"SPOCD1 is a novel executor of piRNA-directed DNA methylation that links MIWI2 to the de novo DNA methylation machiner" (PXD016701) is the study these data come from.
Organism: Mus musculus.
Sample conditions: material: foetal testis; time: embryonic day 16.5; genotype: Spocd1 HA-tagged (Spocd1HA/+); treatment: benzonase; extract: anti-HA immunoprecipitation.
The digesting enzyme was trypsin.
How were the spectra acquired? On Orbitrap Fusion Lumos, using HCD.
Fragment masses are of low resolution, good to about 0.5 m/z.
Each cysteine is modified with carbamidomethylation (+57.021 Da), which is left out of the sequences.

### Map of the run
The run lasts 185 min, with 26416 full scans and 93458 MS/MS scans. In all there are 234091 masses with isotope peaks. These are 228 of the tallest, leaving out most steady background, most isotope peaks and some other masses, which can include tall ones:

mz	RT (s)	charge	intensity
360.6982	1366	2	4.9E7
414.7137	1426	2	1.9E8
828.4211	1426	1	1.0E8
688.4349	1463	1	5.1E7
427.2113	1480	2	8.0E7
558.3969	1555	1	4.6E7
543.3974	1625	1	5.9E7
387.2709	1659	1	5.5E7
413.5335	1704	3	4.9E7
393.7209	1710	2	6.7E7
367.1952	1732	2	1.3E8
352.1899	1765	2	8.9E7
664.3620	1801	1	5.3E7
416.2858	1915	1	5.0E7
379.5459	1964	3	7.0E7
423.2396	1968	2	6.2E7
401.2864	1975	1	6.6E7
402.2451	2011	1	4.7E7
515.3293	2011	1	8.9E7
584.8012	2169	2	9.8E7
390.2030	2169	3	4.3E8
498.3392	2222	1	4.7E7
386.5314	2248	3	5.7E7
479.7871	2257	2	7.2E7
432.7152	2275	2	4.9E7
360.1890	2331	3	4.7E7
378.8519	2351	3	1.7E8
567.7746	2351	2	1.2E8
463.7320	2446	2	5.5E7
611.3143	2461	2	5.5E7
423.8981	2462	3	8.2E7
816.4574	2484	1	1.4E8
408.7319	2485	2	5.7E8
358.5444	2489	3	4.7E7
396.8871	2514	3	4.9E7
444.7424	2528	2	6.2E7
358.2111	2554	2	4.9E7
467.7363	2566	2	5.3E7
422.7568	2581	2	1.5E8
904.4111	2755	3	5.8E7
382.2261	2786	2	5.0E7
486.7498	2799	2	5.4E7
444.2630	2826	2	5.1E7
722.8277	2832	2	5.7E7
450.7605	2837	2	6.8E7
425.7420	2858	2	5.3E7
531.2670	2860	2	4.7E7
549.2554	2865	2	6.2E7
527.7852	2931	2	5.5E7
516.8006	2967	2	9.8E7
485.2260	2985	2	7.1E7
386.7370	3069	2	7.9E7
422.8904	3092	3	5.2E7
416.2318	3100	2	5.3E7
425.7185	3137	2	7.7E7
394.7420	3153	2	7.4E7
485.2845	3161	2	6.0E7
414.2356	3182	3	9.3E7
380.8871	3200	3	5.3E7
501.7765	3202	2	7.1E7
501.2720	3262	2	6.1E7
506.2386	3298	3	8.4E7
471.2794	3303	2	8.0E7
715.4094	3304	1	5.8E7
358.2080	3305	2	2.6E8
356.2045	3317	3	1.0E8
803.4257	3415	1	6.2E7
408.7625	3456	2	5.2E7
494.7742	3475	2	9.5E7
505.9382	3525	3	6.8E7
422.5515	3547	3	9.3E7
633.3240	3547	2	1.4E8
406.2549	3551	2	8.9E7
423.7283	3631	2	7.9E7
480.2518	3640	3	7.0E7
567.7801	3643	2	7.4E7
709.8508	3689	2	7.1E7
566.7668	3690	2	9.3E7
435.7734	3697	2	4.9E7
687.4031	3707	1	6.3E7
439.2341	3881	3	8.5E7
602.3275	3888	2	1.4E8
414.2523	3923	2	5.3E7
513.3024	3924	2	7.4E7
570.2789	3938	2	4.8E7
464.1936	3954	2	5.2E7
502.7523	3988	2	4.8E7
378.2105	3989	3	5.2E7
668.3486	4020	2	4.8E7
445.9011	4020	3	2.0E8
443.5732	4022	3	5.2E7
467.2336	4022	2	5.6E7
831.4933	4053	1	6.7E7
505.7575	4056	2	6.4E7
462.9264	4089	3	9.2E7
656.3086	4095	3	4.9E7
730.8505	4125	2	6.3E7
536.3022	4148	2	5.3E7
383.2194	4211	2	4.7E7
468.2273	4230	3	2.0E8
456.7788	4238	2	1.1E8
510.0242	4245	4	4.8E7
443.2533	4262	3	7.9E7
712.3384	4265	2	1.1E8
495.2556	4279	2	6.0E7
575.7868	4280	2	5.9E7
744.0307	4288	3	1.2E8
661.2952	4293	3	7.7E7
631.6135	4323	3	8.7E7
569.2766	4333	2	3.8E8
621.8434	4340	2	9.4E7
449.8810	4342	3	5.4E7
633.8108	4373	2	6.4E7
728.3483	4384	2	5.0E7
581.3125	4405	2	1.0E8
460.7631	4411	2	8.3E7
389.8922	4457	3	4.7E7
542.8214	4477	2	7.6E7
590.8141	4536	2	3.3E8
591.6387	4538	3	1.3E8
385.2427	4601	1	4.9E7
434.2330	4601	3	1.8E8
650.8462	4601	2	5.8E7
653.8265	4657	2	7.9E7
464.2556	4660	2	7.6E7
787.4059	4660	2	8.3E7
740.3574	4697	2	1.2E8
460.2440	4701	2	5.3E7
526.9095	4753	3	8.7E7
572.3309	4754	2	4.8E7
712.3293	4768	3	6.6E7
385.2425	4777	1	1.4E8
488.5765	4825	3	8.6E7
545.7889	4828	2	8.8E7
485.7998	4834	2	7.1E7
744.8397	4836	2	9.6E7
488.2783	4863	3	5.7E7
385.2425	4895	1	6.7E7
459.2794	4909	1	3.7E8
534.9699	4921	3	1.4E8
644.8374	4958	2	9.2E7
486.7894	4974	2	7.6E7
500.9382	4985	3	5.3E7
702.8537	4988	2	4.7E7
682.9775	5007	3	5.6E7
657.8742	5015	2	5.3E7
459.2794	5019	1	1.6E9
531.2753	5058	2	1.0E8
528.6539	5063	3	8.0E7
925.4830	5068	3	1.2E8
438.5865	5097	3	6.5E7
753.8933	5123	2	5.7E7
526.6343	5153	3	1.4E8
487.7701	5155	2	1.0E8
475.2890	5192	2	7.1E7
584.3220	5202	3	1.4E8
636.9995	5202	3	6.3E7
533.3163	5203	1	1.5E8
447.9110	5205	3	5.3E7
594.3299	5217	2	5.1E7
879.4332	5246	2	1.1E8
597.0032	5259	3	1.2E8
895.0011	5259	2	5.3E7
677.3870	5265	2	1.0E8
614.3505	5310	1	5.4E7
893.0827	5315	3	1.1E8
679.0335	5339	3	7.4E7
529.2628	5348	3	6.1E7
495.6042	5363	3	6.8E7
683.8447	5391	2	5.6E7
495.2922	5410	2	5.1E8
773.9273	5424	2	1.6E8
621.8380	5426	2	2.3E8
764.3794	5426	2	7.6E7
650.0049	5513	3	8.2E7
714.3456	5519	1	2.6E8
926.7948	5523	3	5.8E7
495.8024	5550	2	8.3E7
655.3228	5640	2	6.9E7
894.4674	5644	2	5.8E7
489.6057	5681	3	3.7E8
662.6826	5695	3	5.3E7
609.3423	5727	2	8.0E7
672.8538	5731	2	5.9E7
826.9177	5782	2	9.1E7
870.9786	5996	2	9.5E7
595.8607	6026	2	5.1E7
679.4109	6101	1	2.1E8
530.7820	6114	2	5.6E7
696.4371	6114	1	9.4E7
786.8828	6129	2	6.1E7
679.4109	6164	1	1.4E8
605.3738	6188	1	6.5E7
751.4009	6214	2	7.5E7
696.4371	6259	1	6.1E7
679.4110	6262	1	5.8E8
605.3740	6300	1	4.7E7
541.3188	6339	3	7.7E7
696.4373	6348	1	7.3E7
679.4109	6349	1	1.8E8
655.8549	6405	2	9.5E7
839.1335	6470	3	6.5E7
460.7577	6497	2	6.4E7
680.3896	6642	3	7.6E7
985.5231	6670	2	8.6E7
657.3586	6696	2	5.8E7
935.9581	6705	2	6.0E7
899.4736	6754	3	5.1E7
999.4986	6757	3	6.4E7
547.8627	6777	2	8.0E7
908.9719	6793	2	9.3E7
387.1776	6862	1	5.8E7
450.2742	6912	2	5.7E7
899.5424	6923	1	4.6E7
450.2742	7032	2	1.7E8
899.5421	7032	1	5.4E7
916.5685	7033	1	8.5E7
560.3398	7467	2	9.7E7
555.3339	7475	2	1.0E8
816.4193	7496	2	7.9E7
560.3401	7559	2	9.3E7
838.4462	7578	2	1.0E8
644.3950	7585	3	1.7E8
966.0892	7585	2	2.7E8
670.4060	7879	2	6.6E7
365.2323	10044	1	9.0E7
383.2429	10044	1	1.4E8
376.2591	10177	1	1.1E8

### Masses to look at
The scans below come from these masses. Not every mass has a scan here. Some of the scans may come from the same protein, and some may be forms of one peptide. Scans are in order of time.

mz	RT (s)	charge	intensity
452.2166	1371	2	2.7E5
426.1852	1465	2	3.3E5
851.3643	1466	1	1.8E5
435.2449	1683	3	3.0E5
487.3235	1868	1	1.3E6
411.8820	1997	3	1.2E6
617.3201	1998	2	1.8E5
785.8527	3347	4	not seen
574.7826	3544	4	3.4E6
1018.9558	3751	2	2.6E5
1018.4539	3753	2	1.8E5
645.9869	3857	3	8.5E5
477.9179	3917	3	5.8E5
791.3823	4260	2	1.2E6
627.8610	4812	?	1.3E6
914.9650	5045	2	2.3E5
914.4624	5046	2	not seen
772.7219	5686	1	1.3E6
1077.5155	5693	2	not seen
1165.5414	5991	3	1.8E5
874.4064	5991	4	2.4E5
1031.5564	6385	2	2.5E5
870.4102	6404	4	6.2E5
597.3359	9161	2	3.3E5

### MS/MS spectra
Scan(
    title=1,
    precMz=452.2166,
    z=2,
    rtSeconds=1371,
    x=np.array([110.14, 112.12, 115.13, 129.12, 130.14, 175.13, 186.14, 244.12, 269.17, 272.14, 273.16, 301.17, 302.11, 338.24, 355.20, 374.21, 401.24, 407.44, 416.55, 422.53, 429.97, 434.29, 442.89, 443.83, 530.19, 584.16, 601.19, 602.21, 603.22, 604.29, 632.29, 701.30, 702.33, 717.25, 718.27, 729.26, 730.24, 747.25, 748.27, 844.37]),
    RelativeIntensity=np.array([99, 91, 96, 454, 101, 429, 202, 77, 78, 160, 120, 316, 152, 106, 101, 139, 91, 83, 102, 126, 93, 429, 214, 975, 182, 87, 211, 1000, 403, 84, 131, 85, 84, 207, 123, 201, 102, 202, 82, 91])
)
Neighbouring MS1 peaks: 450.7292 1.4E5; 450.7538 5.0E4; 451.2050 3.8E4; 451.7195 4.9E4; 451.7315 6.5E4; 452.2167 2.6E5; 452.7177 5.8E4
Best hit: RDEEAQR - 99%
Protein: Golgi integral membrane protein 4 (Golim4, Q8BXA1) (or a close relative)
Fragment assignments:
mz,ion
175.13,y1+
374.21,y3+
632.29,y5+
747.25,y6+
272.14,b2+
401.24,b3+
530.19,b4+
601.19,b5+
301.17,b5++
729.26,b6+
584.16,b5-NH3+
129.12,a1+
244.12,a2+
701.30,a6+
748.27,y6+ 13C

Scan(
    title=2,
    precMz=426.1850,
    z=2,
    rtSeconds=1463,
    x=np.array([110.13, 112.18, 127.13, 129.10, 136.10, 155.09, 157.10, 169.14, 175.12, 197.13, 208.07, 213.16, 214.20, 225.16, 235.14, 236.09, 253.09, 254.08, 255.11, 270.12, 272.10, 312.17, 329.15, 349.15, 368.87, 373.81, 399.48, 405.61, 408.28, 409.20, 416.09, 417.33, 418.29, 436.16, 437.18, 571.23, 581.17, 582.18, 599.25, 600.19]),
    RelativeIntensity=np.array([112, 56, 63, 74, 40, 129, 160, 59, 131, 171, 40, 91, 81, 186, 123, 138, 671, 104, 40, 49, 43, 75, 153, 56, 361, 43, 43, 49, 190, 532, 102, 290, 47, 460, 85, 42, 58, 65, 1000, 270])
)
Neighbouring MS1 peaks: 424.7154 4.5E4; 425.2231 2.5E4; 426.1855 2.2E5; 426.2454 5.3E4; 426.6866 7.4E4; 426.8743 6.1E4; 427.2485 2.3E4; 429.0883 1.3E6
Best hit: DHYSSSR - 99%
Protein: Protein CMSS1 (Cmss1, Q9CZT6)
Fragment assignments:
mz,ion
175.12,y1+
349.15,y3+
436.16,y4+
599.25,y5+
368.87,y6++
253.09,b2+
416.09,b3+
157.10,y1-H2O+
581.17,y5-H2O+
582.18,y5-NH3+
235.14,b2-H2O+
225.16,a2+
417.33,p-H2O++
110.13,imm(H)
136.10,imm(Y)
437.18,y4+ 13C
600.19,y5+ 13C

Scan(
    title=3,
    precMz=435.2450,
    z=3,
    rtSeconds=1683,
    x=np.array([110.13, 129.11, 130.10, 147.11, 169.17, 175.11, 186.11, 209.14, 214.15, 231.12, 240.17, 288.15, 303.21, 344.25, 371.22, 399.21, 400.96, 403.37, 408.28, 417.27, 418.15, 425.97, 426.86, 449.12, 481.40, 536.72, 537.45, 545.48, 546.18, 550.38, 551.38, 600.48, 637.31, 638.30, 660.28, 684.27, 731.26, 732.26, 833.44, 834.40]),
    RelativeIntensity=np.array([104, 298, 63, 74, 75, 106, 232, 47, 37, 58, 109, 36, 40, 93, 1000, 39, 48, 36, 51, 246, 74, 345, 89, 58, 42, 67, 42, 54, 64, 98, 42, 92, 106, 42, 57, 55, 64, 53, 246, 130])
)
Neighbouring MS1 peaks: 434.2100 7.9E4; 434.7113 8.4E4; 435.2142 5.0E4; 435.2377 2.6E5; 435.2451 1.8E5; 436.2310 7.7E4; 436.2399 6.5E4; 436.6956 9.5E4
Best hit: NVEKPVSTSSKK - 99%
Protein: Adhesion G protein-coupled receptor A3 (Adgra3, Q7TT36)
Fragment assignments:
mz,ion
147.11,y1+
449.12,y4+
550.38,y5+
637.31,y6+
833.44,y8+
417.27,y8++
481.40,y9++
214.15,b2+
129.11,y1-H2O+
344.25,y3-H2O+
408.28,y8-H2O++
186.11,a2+
551.38,y5+ 13C
638.30,y6+ 13C
834.40,y8+ 13C

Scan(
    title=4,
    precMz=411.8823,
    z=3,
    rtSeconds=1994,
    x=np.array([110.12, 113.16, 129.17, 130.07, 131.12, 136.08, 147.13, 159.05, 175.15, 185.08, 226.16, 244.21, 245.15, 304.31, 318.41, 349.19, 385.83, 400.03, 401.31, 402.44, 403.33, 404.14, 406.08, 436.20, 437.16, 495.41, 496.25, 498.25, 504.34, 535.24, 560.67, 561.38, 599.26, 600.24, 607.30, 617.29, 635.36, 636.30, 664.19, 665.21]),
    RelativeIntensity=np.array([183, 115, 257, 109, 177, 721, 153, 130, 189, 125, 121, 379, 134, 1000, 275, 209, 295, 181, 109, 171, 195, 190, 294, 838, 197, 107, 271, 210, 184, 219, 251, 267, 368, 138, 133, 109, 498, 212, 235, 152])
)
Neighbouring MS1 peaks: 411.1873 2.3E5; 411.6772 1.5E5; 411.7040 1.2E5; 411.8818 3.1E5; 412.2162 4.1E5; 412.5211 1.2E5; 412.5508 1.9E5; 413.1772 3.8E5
Compared with scan 2, the neutral mass is about 382.27 Da heavier. Recurring here: that scan's y1+, y3+, y4+ and y5+. Moved by the same mass: that scan's b2+ to 635.36 (b5+ here).
Best hit: LIRDHYSSSR - 99%
Protein: Protein CMSS1 (Cmss1, Q9CZT6)
Fragment assignments:
mz,ion
175.15,y1+
349.19,y3+
436.20,y4+
599.26,y5+
504.34,y8++
498.25,b4+
635.36,b5+
318.41,b5++
400.03,b6++
406.08,p-H2O+++
110.12,imm(H)
136.08,imm(Y)
437.16,y4+ 13C
600.24,y5+ 13C
636.30,b5+ 13C

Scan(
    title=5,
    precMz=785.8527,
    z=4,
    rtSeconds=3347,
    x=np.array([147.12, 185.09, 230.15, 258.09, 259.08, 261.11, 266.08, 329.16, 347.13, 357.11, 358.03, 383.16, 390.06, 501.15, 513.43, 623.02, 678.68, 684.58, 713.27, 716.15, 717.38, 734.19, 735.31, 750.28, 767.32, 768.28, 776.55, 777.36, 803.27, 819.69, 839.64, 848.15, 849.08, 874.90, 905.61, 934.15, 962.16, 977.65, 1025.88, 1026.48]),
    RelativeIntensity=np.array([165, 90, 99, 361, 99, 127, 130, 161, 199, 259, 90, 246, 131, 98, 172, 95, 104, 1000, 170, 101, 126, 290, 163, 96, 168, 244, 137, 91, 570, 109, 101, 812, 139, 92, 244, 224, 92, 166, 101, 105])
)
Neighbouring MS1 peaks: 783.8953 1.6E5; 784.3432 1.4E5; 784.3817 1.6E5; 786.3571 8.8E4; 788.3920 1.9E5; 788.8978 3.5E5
Best hit: MEEESGAPCVPSGN(deam)GAPGPKGEERPTQNEK - 85% / MEEESGAPCVPSGNGAPGPKGEERPTQN(deam)EK - 10%
Protein: Heterogeneous nuclear ribonucleoprotein M (Hnrnpm, Q9D0E1)
Fragment assignments, taking the likeliest candidate:
mz,ion
147.12,y1+
819.69,y15++
848.15,y16++
905.61,y17++
934.15,y18++
623.02,y18+++
1026.48,y20++
684.58,y20+++
261.11,b2+
734.19,b7+
258.09,y2-H2O+
390.06,y3+ or b3+
716.15,y6+ or b7-H2O+
977.65,y19++ or b20++
735.31,b7+ 13C

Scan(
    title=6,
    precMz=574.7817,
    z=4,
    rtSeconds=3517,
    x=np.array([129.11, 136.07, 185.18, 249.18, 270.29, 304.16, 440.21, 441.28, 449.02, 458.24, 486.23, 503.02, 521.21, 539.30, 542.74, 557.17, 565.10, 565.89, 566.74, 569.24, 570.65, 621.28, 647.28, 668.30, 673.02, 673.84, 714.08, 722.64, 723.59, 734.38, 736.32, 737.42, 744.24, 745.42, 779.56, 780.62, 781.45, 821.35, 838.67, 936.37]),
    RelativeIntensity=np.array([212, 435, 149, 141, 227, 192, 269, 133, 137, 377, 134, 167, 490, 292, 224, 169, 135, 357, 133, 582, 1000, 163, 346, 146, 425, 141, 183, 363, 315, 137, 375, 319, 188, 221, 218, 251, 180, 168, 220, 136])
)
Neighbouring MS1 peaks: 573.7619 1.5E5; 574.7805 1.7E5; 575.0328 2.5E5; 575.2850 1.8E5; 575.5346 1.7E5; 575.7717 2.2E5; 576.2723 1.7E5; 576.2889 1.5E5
Best hit: unassigned

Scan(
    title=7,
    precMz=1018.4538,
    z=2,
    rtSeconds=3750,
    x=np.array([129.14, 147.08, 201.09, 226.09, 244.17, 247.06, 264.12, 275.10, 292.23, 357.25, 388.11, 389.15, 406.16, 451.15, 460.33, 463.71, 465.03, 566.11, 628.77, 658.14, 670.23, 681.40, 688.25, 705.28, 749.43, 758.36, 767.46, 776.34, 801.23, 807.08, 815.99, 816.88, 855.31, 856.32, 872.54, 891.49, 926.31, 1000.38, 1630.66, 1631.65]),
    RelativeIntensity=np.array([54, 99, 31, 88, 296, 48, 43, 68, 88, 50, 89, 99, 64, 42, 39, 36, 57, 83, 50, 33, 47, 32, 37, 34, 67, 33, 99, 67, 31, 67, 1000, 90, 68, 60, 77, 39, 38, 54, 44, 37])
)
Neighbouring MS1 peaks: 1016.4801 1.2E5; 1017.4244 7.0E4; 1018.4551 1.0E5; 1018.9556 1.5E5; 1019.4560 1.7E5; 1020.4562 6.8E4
Best hit: QYNPPQQDSSDACSTLPK - 99%
Protein: Adhesion G protein-coupled receptor A3 (Adgra3, Q7TT36)
Fragment assignments:
mz,ion
147.08,y1+
244.17,y2+
357.25,y3+
705.28,y6+
776.34,y7+
891.49,y8+
767.46,y14++
1630.66,y15+
815.99,y15++
292.23,b2+
406.16,b3+
129.14,y1-H2O+
226.09,y2-H2O+
688.25,y6-NH3+
275.10,b2-NH3+
388.11,b3-H2O+
389.15,b3-NH3+
264.12,a2+
1631.65,y15+ 13C

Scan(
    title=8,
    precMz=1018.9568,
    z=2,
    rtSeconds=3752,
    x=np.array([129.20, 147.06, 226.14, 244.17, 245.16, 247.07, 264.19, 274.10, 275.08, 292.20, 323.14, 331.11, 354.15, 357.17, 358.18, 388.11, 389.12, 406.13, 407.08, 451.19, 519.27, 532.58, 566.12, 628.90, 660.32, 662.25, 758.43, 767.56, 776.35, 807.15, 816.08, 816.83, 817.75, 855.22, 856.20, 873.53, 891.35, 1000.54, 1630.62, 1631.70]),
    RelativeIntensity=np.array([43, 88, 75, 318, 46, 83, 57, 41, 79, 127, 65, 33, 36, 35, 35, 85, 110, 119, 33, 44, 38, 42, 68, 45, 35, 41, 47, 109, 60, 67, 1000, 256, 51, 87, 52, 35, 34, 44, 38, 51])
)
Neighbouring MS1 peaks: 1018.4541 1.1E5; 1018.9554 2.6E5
Best hit: QYNPPQQDSSDACSTLPK isolated at M+1 - 99%
Protein: Adhesion G protein-coupled receptor A3 (Adgra3, Q7TT36)
Fragment assignments:
mz,ion
147.06,y1+
244.17,y2+
357.17,y3+
776.35,y7+
891.35,y8+
767.56,y14++
1630.62,y15+
816.08,y15++
292.20,b2+
406.13,b3+
129.20,y1-H2O+
226.14,y2-H2O+
274.10,b2-H2O+
275.08,b2-NH3+
388.11,b3-H2O+
389.12,b3-NH3+
264.19,a2+
407.08,b3+ 13C

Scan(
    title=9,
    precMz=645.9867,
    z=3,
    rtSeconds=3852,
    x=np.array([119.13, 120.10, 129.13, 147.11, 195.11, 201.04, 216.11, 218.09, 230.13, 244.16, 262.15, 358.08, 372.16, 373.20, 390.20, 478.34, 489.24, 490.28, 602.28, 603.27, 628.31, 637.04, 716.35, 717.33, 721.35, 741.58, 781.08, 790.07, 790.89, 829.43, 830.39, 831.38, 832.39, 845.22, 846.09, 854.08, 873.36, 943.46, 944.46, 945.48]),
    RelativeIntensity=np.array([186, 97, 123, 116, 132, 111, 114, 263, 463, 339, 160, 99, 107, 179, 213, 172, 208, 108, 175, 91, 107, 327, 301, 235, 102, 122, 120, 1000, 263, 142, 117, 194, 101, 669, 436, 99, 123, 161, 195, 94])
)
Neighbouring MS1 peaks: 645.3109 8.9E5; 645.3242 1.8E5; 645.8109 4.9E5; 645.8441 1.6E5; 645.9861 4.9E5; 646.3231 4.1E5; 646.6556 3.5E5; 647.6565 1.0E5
Best hit: TQQPTECFLTQTKEPK - 99%
Protein: Protein CMSS1 (Cmss1, Q9CZT6)
Fragment assignments:
mz,ion
147.11,y1+
244.16,y2+
373.20,y3+
602.28,y5+
831.38,y7+
944.46,y8+
741.58,y12++
790.07,y13++
854.08,y14++
230.13,b2+
358.08,b3+
845.22,b7+
129.13,y1-H2O+
603.27,y5+ 13C
832.39,y7+ 13C
846.09,b7+ 13C
945.48,y8+ 13C

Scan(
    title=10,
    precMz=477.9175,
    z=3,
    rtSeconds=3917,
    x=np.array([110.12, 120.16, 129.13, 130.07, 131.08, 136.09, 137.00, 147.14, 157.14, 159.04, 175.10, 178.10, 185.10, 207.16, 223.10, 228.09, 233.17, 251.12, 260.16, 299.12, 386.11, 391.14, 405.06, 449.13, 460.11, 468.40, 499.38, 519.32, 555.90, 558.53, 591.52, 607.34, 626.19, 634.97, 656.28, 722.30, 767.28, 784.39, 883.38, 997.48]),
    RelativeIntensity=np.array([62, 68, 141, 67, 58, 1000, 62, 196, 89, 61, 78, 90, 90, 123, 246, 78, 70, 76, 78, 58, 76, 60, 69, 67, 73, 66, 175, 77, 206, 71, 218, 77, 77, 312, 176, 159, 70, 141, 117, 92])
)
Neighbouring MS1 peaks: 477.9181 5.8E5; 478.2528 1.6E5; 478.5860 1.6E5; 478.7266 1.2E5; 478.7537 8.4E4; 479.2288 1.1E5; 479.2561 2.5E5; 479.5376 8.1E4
Best hit: YSALNVQHQMLK - 99%
Protein: Golgi integral membrane protein 4 (Golim4, Q8BXA1)
Fragment assignments:
mz,ion
147.14,y1+
260.16,y2+
391.14,y3+
519.32,y4+
656.28,y5+
784.39,y6+
883.38,y7+
997.48,y8+
499.38,y8++
555.90,y9++
591.52,y10++
634.97,y11++
251.12,b2+
129.13,y1-H2O+
223.10,a2+
110.12,imm(H)
136.09,imm(Y)

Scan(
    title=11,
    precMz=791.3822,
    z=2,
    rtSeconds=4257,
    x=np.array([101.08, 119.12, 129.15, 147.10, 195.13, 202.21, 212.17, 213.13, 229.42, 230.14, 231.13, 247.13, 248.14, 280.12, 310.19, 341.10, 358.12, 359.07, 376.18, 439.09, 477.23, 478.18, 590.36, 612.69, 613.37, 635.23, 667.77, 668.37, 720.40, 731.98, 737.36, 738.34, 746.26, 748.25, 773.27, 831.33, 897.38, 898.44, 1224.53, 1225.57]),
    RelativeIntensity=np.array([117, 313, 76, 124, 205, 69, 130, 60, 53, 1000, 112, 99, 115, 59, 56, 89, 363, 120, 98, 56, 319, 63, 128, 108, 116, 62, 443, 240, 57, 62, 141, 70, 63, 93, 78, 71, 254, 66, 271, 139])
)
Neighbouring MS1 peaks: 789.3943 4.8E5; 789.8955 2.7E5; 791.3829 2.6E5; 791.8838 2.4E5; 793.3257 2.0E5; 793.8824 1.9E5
Relative to scan 9, this peptide measures about 354.19 Da lighter. Shared peaks include that scan's b2+, b3+ and y1+. Shifted by that mass, divided by the ion's charge: that scan's y5+ to 248.14 (y2+ here), y7+ to 477.23 (y4+ here), y8+ to 590.36 (y5+ here), y13++ to 612.69 (y10++ here).
Best hit: TQQPTECFLTQTK - 99%
Protein: Protein CMSS1 (Cmss1, Q9CZT6)
Fragment assignments:
mz,ion
147.10,y1+
248.14,y2+
376.18,y3+
477.23,y4+
590.36,y5+
737.36,y6+
897.38,y7+
1224.53,y10+
612.69,y10++
230.14,b2+
358.12,b3+
129.15,y1-H2O+
720.40,y6-NH3+
667.77,y11-H2O++
731.98,y12-H2O++
212.17,b2-H2O+
341.10,b3-NH3+
202.21,a2+
359.07,b3+ 13C
478.18,y4+ 13C
738.34,y6+ 13C
898.44,y7+ 13C
1225.57,y10+ 13C

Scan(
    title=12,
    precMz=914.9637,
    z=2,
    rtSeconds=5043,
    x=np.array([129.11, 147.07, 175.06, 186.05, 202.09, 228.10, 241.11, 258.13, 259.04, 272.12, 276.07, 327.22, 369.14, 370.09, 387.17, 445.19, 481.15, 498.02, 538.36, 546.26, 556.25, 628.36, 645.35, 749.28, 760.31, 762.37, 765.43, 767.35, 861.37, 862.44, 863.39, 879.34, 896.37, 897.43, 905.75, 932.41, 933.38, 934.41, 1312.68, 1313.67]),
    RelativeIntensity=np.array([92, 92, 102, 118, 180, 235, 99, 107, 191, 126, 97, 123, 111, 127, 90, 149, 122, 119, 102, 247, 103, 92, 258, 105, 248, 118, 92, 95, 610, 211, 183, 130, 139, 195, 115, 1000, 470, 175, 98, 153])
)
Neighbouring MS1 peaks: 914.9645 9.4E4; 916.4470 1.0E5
Best hit: SNGQEGPLLATDVTGNVR isolated at M+1 - 99%
Protein: Adhesion G protein-coupled receptor A3 (Adgra3, Q7TT36)
Fragment assignments:
mz,ion
175.06,y1+
445.19,y4+
546.26,y5+
645.35,y6+
760.31,y7+
861.37,y8+
932.41,y9+
1312.68,y13+
202.09,b2+
259.04,b3+
387.17,b4+
896.37,b9+
241.11,b3-H2O+
369.14,b4-H2O+
370.09,b4-NH3+
556.25,b6-NH3+
765.43,b8-H2O+
879.34,b9-NH3+
628.36,y12++ or y6-NH3+
862.44,y8+ 13C
933.38,y9+ 13C

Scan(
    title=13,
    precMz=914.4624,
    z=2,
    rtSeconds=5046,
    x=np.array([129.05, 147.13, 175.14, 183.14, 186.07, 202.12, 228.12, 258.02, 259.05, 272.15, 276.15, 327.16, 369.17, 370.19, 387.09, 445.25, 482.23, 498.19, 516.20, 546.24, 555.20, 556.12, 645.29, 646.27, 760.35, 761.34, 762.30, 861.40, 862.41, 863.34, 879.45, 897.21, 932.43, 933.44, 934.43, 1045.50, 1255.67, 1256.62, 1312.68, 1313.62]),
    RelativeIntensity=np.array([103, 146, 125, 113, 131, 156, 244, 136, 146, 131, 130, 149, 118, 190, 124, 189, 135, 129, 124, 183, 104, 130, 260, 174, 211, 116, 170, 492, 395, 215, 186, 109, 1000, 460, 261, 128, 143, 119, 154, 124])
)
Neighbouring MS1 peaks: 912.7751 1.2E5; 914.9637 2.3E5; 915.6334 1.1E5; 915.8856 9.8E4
Best hit: SNGQEGPLLATDVTGNVR - 99%
Protein: Adhesion G protein-coupled receptor A3 (Adgra3, Q7TT36)
Fragment assignments:
mz,ion
175.14,y1+
445.25,y4+
546.24,y5+
645.29,y6+
760.35,y7+
861.40,y8+
932.43,y9+
1045.50,y10+
1255.67,y12+
1312.68,y13+
202.12,b2+
259.05,b3+
387.09,b4+
516.20,b5+
369.17,b4-H2O+
498.19,b5-H2O+
555.20,b6-H2O+
556.12,b6-NH3+
879.45,b9-NH3+
370.19,y3-H2O+ or b4-NH3+
761.34,y7+ 13C
933.44,y9+ 13C
1256.62,y12+ 13C
1313.62,y13+ 13C

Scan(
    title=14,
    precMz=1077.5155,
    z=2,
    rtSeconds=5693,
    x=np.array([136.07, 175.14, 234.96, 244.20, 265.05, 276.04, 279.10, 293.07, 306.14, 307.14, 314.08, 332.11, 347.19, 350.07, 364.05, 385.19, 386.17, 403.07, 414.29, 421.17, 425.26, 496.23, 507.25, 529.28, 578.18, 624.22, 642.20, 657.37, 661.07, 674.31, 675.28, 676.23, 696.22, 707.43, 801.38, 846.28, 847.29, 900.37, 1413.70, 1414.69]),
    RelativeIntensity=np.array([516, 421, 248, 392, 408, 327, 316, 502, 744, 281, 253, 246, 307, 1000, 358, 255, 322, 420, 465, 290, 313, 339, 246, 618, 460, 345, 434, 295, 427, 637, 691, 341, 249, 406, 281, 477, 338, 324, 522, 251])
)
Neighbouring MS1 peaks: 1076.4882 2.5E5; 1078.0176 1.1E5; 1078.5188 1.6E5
Best hit: EYAYDVPTSVEGSVQN(deam)GLPK - 90%
Protein: Adhesion G protein-coupled receptor A3 (Adgra3, Q7TT36)
Fragment assignments:
mz,ion
244.20,y2+
414.29,y4+
529.28,y5+
657.37,y6+
900.37,y9+
1413.70,y14+
707.43,y14++
293.07,b2+
364.05,b3+
642.20,b5+
624.22,b5-H2O+
265.05,a2+
136.07,imm(Y)
1414.69,y14+ 13C

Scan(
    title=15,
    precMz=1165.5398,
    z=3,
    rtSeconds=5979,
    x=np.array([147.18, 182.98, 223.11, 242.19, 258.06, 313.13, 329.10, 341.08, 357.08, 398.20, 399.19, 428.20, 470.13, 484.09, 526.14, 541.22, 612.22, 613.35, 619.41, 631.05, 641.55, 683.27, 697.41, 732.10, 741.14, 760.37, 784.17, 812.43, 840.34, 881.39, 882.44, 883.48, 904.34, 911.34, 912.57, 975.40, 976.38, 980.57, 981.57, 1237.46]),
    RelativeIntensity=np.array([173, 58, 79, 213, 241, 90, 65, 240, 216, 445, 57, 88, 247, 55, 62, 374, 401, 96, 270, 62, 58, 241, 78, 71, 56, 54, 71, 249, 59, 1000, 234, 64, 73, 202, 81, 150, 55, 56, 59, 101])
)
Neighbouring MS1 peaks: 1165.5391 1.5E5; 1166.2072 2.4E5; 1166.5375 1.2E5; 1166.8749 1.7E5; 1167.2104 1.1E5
Best hit: (ac)-AAGVEAAAEVAATEPKM(ox)EEESGAPCVPSGNGAPGPK - 90%
Protein: Heterogeneous nuclear ribonucleoprotein M (Hnrnpm, Q9D0E1)
Fragment assignments:
mz,ion
147.18,y1+
398.20,y4+
526.14,y6+
697.41,y8+
881.39,y10+
980.57,y11+
1237.46,y13+
619.41,y13++
242.19,b3+
341.08,b4+
470.13,b5+
541.22,b6+
612.22,b7+
683.27,b8+
812.43,b9+
911.34,b10+
313.13,a4+
399.19,y4+ 13C
613.35,b7+ 13C
882.44,y10+ 13C

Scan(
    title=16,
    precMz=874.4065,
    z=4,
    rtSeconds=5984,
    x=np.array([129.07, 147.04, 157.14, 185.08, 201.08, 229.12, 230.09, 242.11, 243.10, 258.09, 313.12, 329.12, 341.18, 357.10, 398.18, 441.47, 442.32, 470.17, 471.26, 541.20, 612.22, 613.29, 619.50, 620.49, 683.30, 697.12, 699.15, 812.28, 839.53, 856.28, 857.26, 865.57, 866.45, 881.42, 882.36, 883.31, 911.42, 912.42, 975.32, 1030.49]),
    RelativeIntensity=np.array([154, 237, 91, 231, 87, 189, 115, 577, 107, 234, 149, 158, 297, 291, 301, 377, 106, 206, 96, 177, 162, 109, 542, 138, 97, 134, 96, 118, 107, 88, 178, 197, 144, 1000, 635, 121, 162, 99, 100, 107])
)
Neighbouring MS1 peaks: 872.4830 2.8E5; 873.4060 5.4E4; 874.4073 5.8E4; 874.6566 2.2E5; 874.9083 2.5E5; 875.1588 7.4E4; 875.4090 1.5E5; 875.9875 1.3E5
Same neutral mass as scan 15, in a different charge state and at about the same time. Shared peaks include that scan's b7+, b8+, b9+, b10+, y1+, y4+, y10+ and y13++.
Best hit: (ac)-AAGVEAAAEVAATEPKM(ox)EEESGAPCVPSGNGAPGPK - 90%
Protein: Heterogeneous nuclear ribonucleoprotein M (Hnrnpm, Q9D0E1)
Fragment assignments:
mz,ion
147.04,y1+
398.18,y4+
881.42,y10+
441.47,y10++
619.50,y13++
185.08,b2+
242.11,b3+
341.18,b4+
470.17,b5+
541.20,b6+
612.22,b7+
683.30,b8+
812.28,b9+
911.42,b10+
129.07,y1-H2O+
157.14,a2+
313.12,a4+
882.36,y10+ 13C
912.42,b10+ 13C

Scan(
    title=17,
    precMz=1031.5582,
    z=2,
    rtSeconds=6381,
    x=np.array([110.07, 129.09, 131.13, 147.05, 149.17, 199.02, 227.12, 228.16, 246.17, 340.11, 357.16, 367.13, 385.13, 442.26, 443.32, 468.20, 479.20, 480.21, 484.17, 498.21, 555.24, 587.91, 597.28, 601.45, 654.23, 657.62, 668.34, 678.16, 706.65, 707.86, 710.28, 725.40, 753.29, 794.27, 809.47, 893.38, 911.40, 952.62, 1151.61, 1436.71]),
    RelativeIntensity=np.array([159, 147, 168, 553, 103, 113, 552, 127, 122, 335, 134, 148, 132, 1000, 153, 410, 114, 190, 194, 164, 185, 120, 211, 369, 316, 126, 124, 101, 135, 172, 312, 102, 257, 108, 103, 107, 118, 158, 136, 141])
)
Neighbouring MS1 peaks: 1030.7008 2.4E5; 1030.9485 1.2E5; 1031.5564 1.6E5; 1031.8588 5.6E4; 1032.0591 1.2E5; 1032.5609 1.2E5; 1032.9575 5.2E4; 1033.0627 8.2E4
Best hit: SAPELQGEVPEQELLPVVK - 99%
Protein: Centromere-associated protein E (Cenpe, E9QKK1)
Fragment assignments:
mz,ion
147.05,y1+
246.17,y2+
442.26,y4+
555.24,y5+
668.34,y6+
1151.61,y10+
1436.71,y13+
952.62,y17++
385.13,b4+
498.21,b5+
911.40,b9+
129.09,y1-H2O+
367.13,b4-H2O+
480.21,b5-H2O+
794.27,b8-H2O+
893.38,b9-H2O+
131.13,a2+
357.16,a4+
443.32,y4+ 13C

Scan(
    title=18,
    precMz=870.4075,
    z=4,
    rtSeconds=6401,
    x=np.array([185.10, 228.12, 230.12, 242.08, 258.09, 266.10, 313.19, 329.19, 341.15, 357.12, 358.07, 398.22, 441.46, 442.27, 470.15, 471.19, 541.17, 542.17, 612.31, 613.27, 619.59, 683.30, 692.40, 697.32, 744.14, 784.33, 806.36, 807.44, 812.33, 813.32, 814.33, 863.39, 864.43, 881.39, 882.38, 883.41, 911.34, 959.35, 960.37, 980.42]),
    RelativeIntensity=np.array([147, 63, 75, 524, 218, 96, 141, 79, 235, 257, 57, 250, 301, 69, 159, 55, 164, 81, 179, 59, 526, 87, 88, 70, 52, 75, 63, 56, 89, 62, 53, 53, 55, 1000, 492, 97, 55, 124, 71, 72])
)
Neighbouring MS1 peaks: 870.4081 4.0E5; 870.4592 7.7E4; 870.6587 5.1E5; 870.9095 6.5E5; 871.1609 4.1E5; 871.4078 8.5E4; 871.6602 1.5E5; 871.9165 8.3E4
Against scan 16, the neutral mass is about 16.00 Da lighter. Recurring here: scan 16's b6+, b7+, b8+, b9+, y4+, y10+, y10++ and y13++.
Best hit: (ac)-AAGVEAAAEVAATEPKMEEESGAPCVPSGNGAPGPK - 90%
Protein: Heterogeneous nuclear ribonucleoprotein M (Hnrnpm, Q9D0E1)
Fragment assignments:
mz,ion
398.22,y4+
697.32,y8+
784.33,y9+
881.39,y10+
441.46,y10++
980.42,y11+
619.59,y13++
185.10,b2+
242.08,b3+
341.15,b4+
470.15,b5+
541.17,b6+
612.31,b7+
683.30,b8+
812.33,b9+
863.39,y10-H2O+
864.43,y10-NH3+
313.19,a4+
471.19,b5+ 13C
613.27,b7+ 13C
882.38,y10+ 13C

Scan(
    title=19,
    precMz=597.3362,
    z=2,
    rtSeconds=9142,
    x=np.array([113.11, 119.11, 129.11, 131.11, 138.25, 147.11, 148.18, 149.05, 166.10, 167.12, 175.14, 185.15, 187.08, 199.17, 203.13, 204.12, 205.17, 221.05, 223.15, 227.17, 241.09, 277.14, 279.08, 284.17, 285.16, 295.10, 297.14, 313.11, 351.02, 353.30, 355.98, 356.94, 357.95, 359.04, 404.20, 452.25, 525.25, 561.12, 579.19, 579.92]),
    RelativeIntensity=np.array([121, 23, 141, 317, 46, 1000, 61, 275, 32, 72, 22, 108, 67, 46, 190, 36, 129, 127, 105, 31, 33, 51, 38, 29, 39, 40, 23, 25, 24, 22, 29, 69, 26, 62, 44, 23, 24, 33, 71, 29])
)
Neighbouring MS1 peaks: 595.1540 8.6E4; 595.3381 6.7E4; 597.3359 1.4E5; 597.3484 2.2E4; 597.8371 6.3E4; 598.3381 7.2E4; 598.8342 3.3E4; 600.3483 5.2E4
Best hit: no confident match

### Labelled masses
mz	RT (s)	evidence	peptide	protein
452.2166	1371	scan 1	RDEEAQR	Golim4 (or a close relative)
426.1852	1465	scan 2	DHYSSSR	Cmss1
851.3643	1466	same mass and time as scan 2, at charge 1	DHYSSSR	Cmss1
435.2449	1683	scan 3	NVEKPVSTSSKK	Adgra3
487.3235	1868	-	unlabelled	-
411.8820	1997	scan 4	LIRDHYSSSR	Cmss1
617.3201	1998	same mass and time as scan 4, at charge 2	LIRDHYSSSR	Cmss1
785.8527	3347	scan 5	MEEESGAPCVPSGN(deam)GAPGPKGEERPTQNEK (site uncertain)	Hnrnpm
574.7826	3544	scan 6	unlabelled	-
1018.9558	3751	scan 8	QYNPPQQDSSDACSTLPK isolated at M+1	Adgra3
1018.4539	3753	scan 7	QYNPPQQDSSDACSTLPK	Adgra3
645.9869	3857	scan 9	TQQPTECFLTQTKEPK	Cmss1
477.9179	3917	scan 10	YSALNVQHQMLK	Golim4
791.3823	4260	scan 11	TQQPTECFLTQTK	Cmss1
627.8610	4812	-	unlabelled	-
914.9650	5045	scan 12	SNGQEGPLLATDVTGNVR isolated at M+1	Adgra3
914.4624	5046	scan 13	SNGQEGPLLATDVTGNVR	Adgra3
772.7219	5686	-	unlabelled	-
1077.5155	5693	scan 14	EYAYDVPTSVEGSVQN(deam)GLPK	Adgra3
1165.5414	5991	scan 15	(ac)-AAGVEAAAEVAATEPKM(ox)EEESGAPCVPSGNGAPGPK	Hnrnpm
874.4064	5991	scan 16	(ac)-AAGVEAAAEVAATEPKM(ox)EEESGAPCVPSGNGAPGPK	Hnrnpm
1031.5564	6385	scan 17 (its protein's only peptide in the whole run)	SAPELQGEVPEQELLPVVK	Cenpe (rests on one peptide)
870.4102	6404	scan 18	(ac)-AAGVEAAAEVAATEPKMEEESGAPCVPSGNGAPGPK	Hnrnpm
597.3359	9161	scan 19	unlabelled	-

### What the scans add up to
- Scans 1 and 10: 2 peptides of Golgi integral membrane protein 4 (Golim4, Q8BXA1). These scans cover residues 111-122 and 383-389 of its 655 residues. 1 of the peptides could also come from a close relative.
- Scans 2, 4, 9 and 11: 4 peptides of Protein CMSS1 (Cmss1, Q9CZT6). These scans cover residues 45-60 and 95-104 of its 276 residues.
- Scans 3, 7, 8, 12, 13 and 14: 4 peptides of Adhesion G protein-coupled receptor A3 (Adgra3, Q7TT36). These scans cover residues 1178-1197, 1220-1237, 1241-1252 and 1283-1300 of its 1310 residues.
- Scans 5, 15, 16 and 18: 2 peptides of Heterogeneous nuclear ribonucleoprotein M (Hnrnpm, Q9D0E1). These scans cover residues 2-47 of its 729 residues.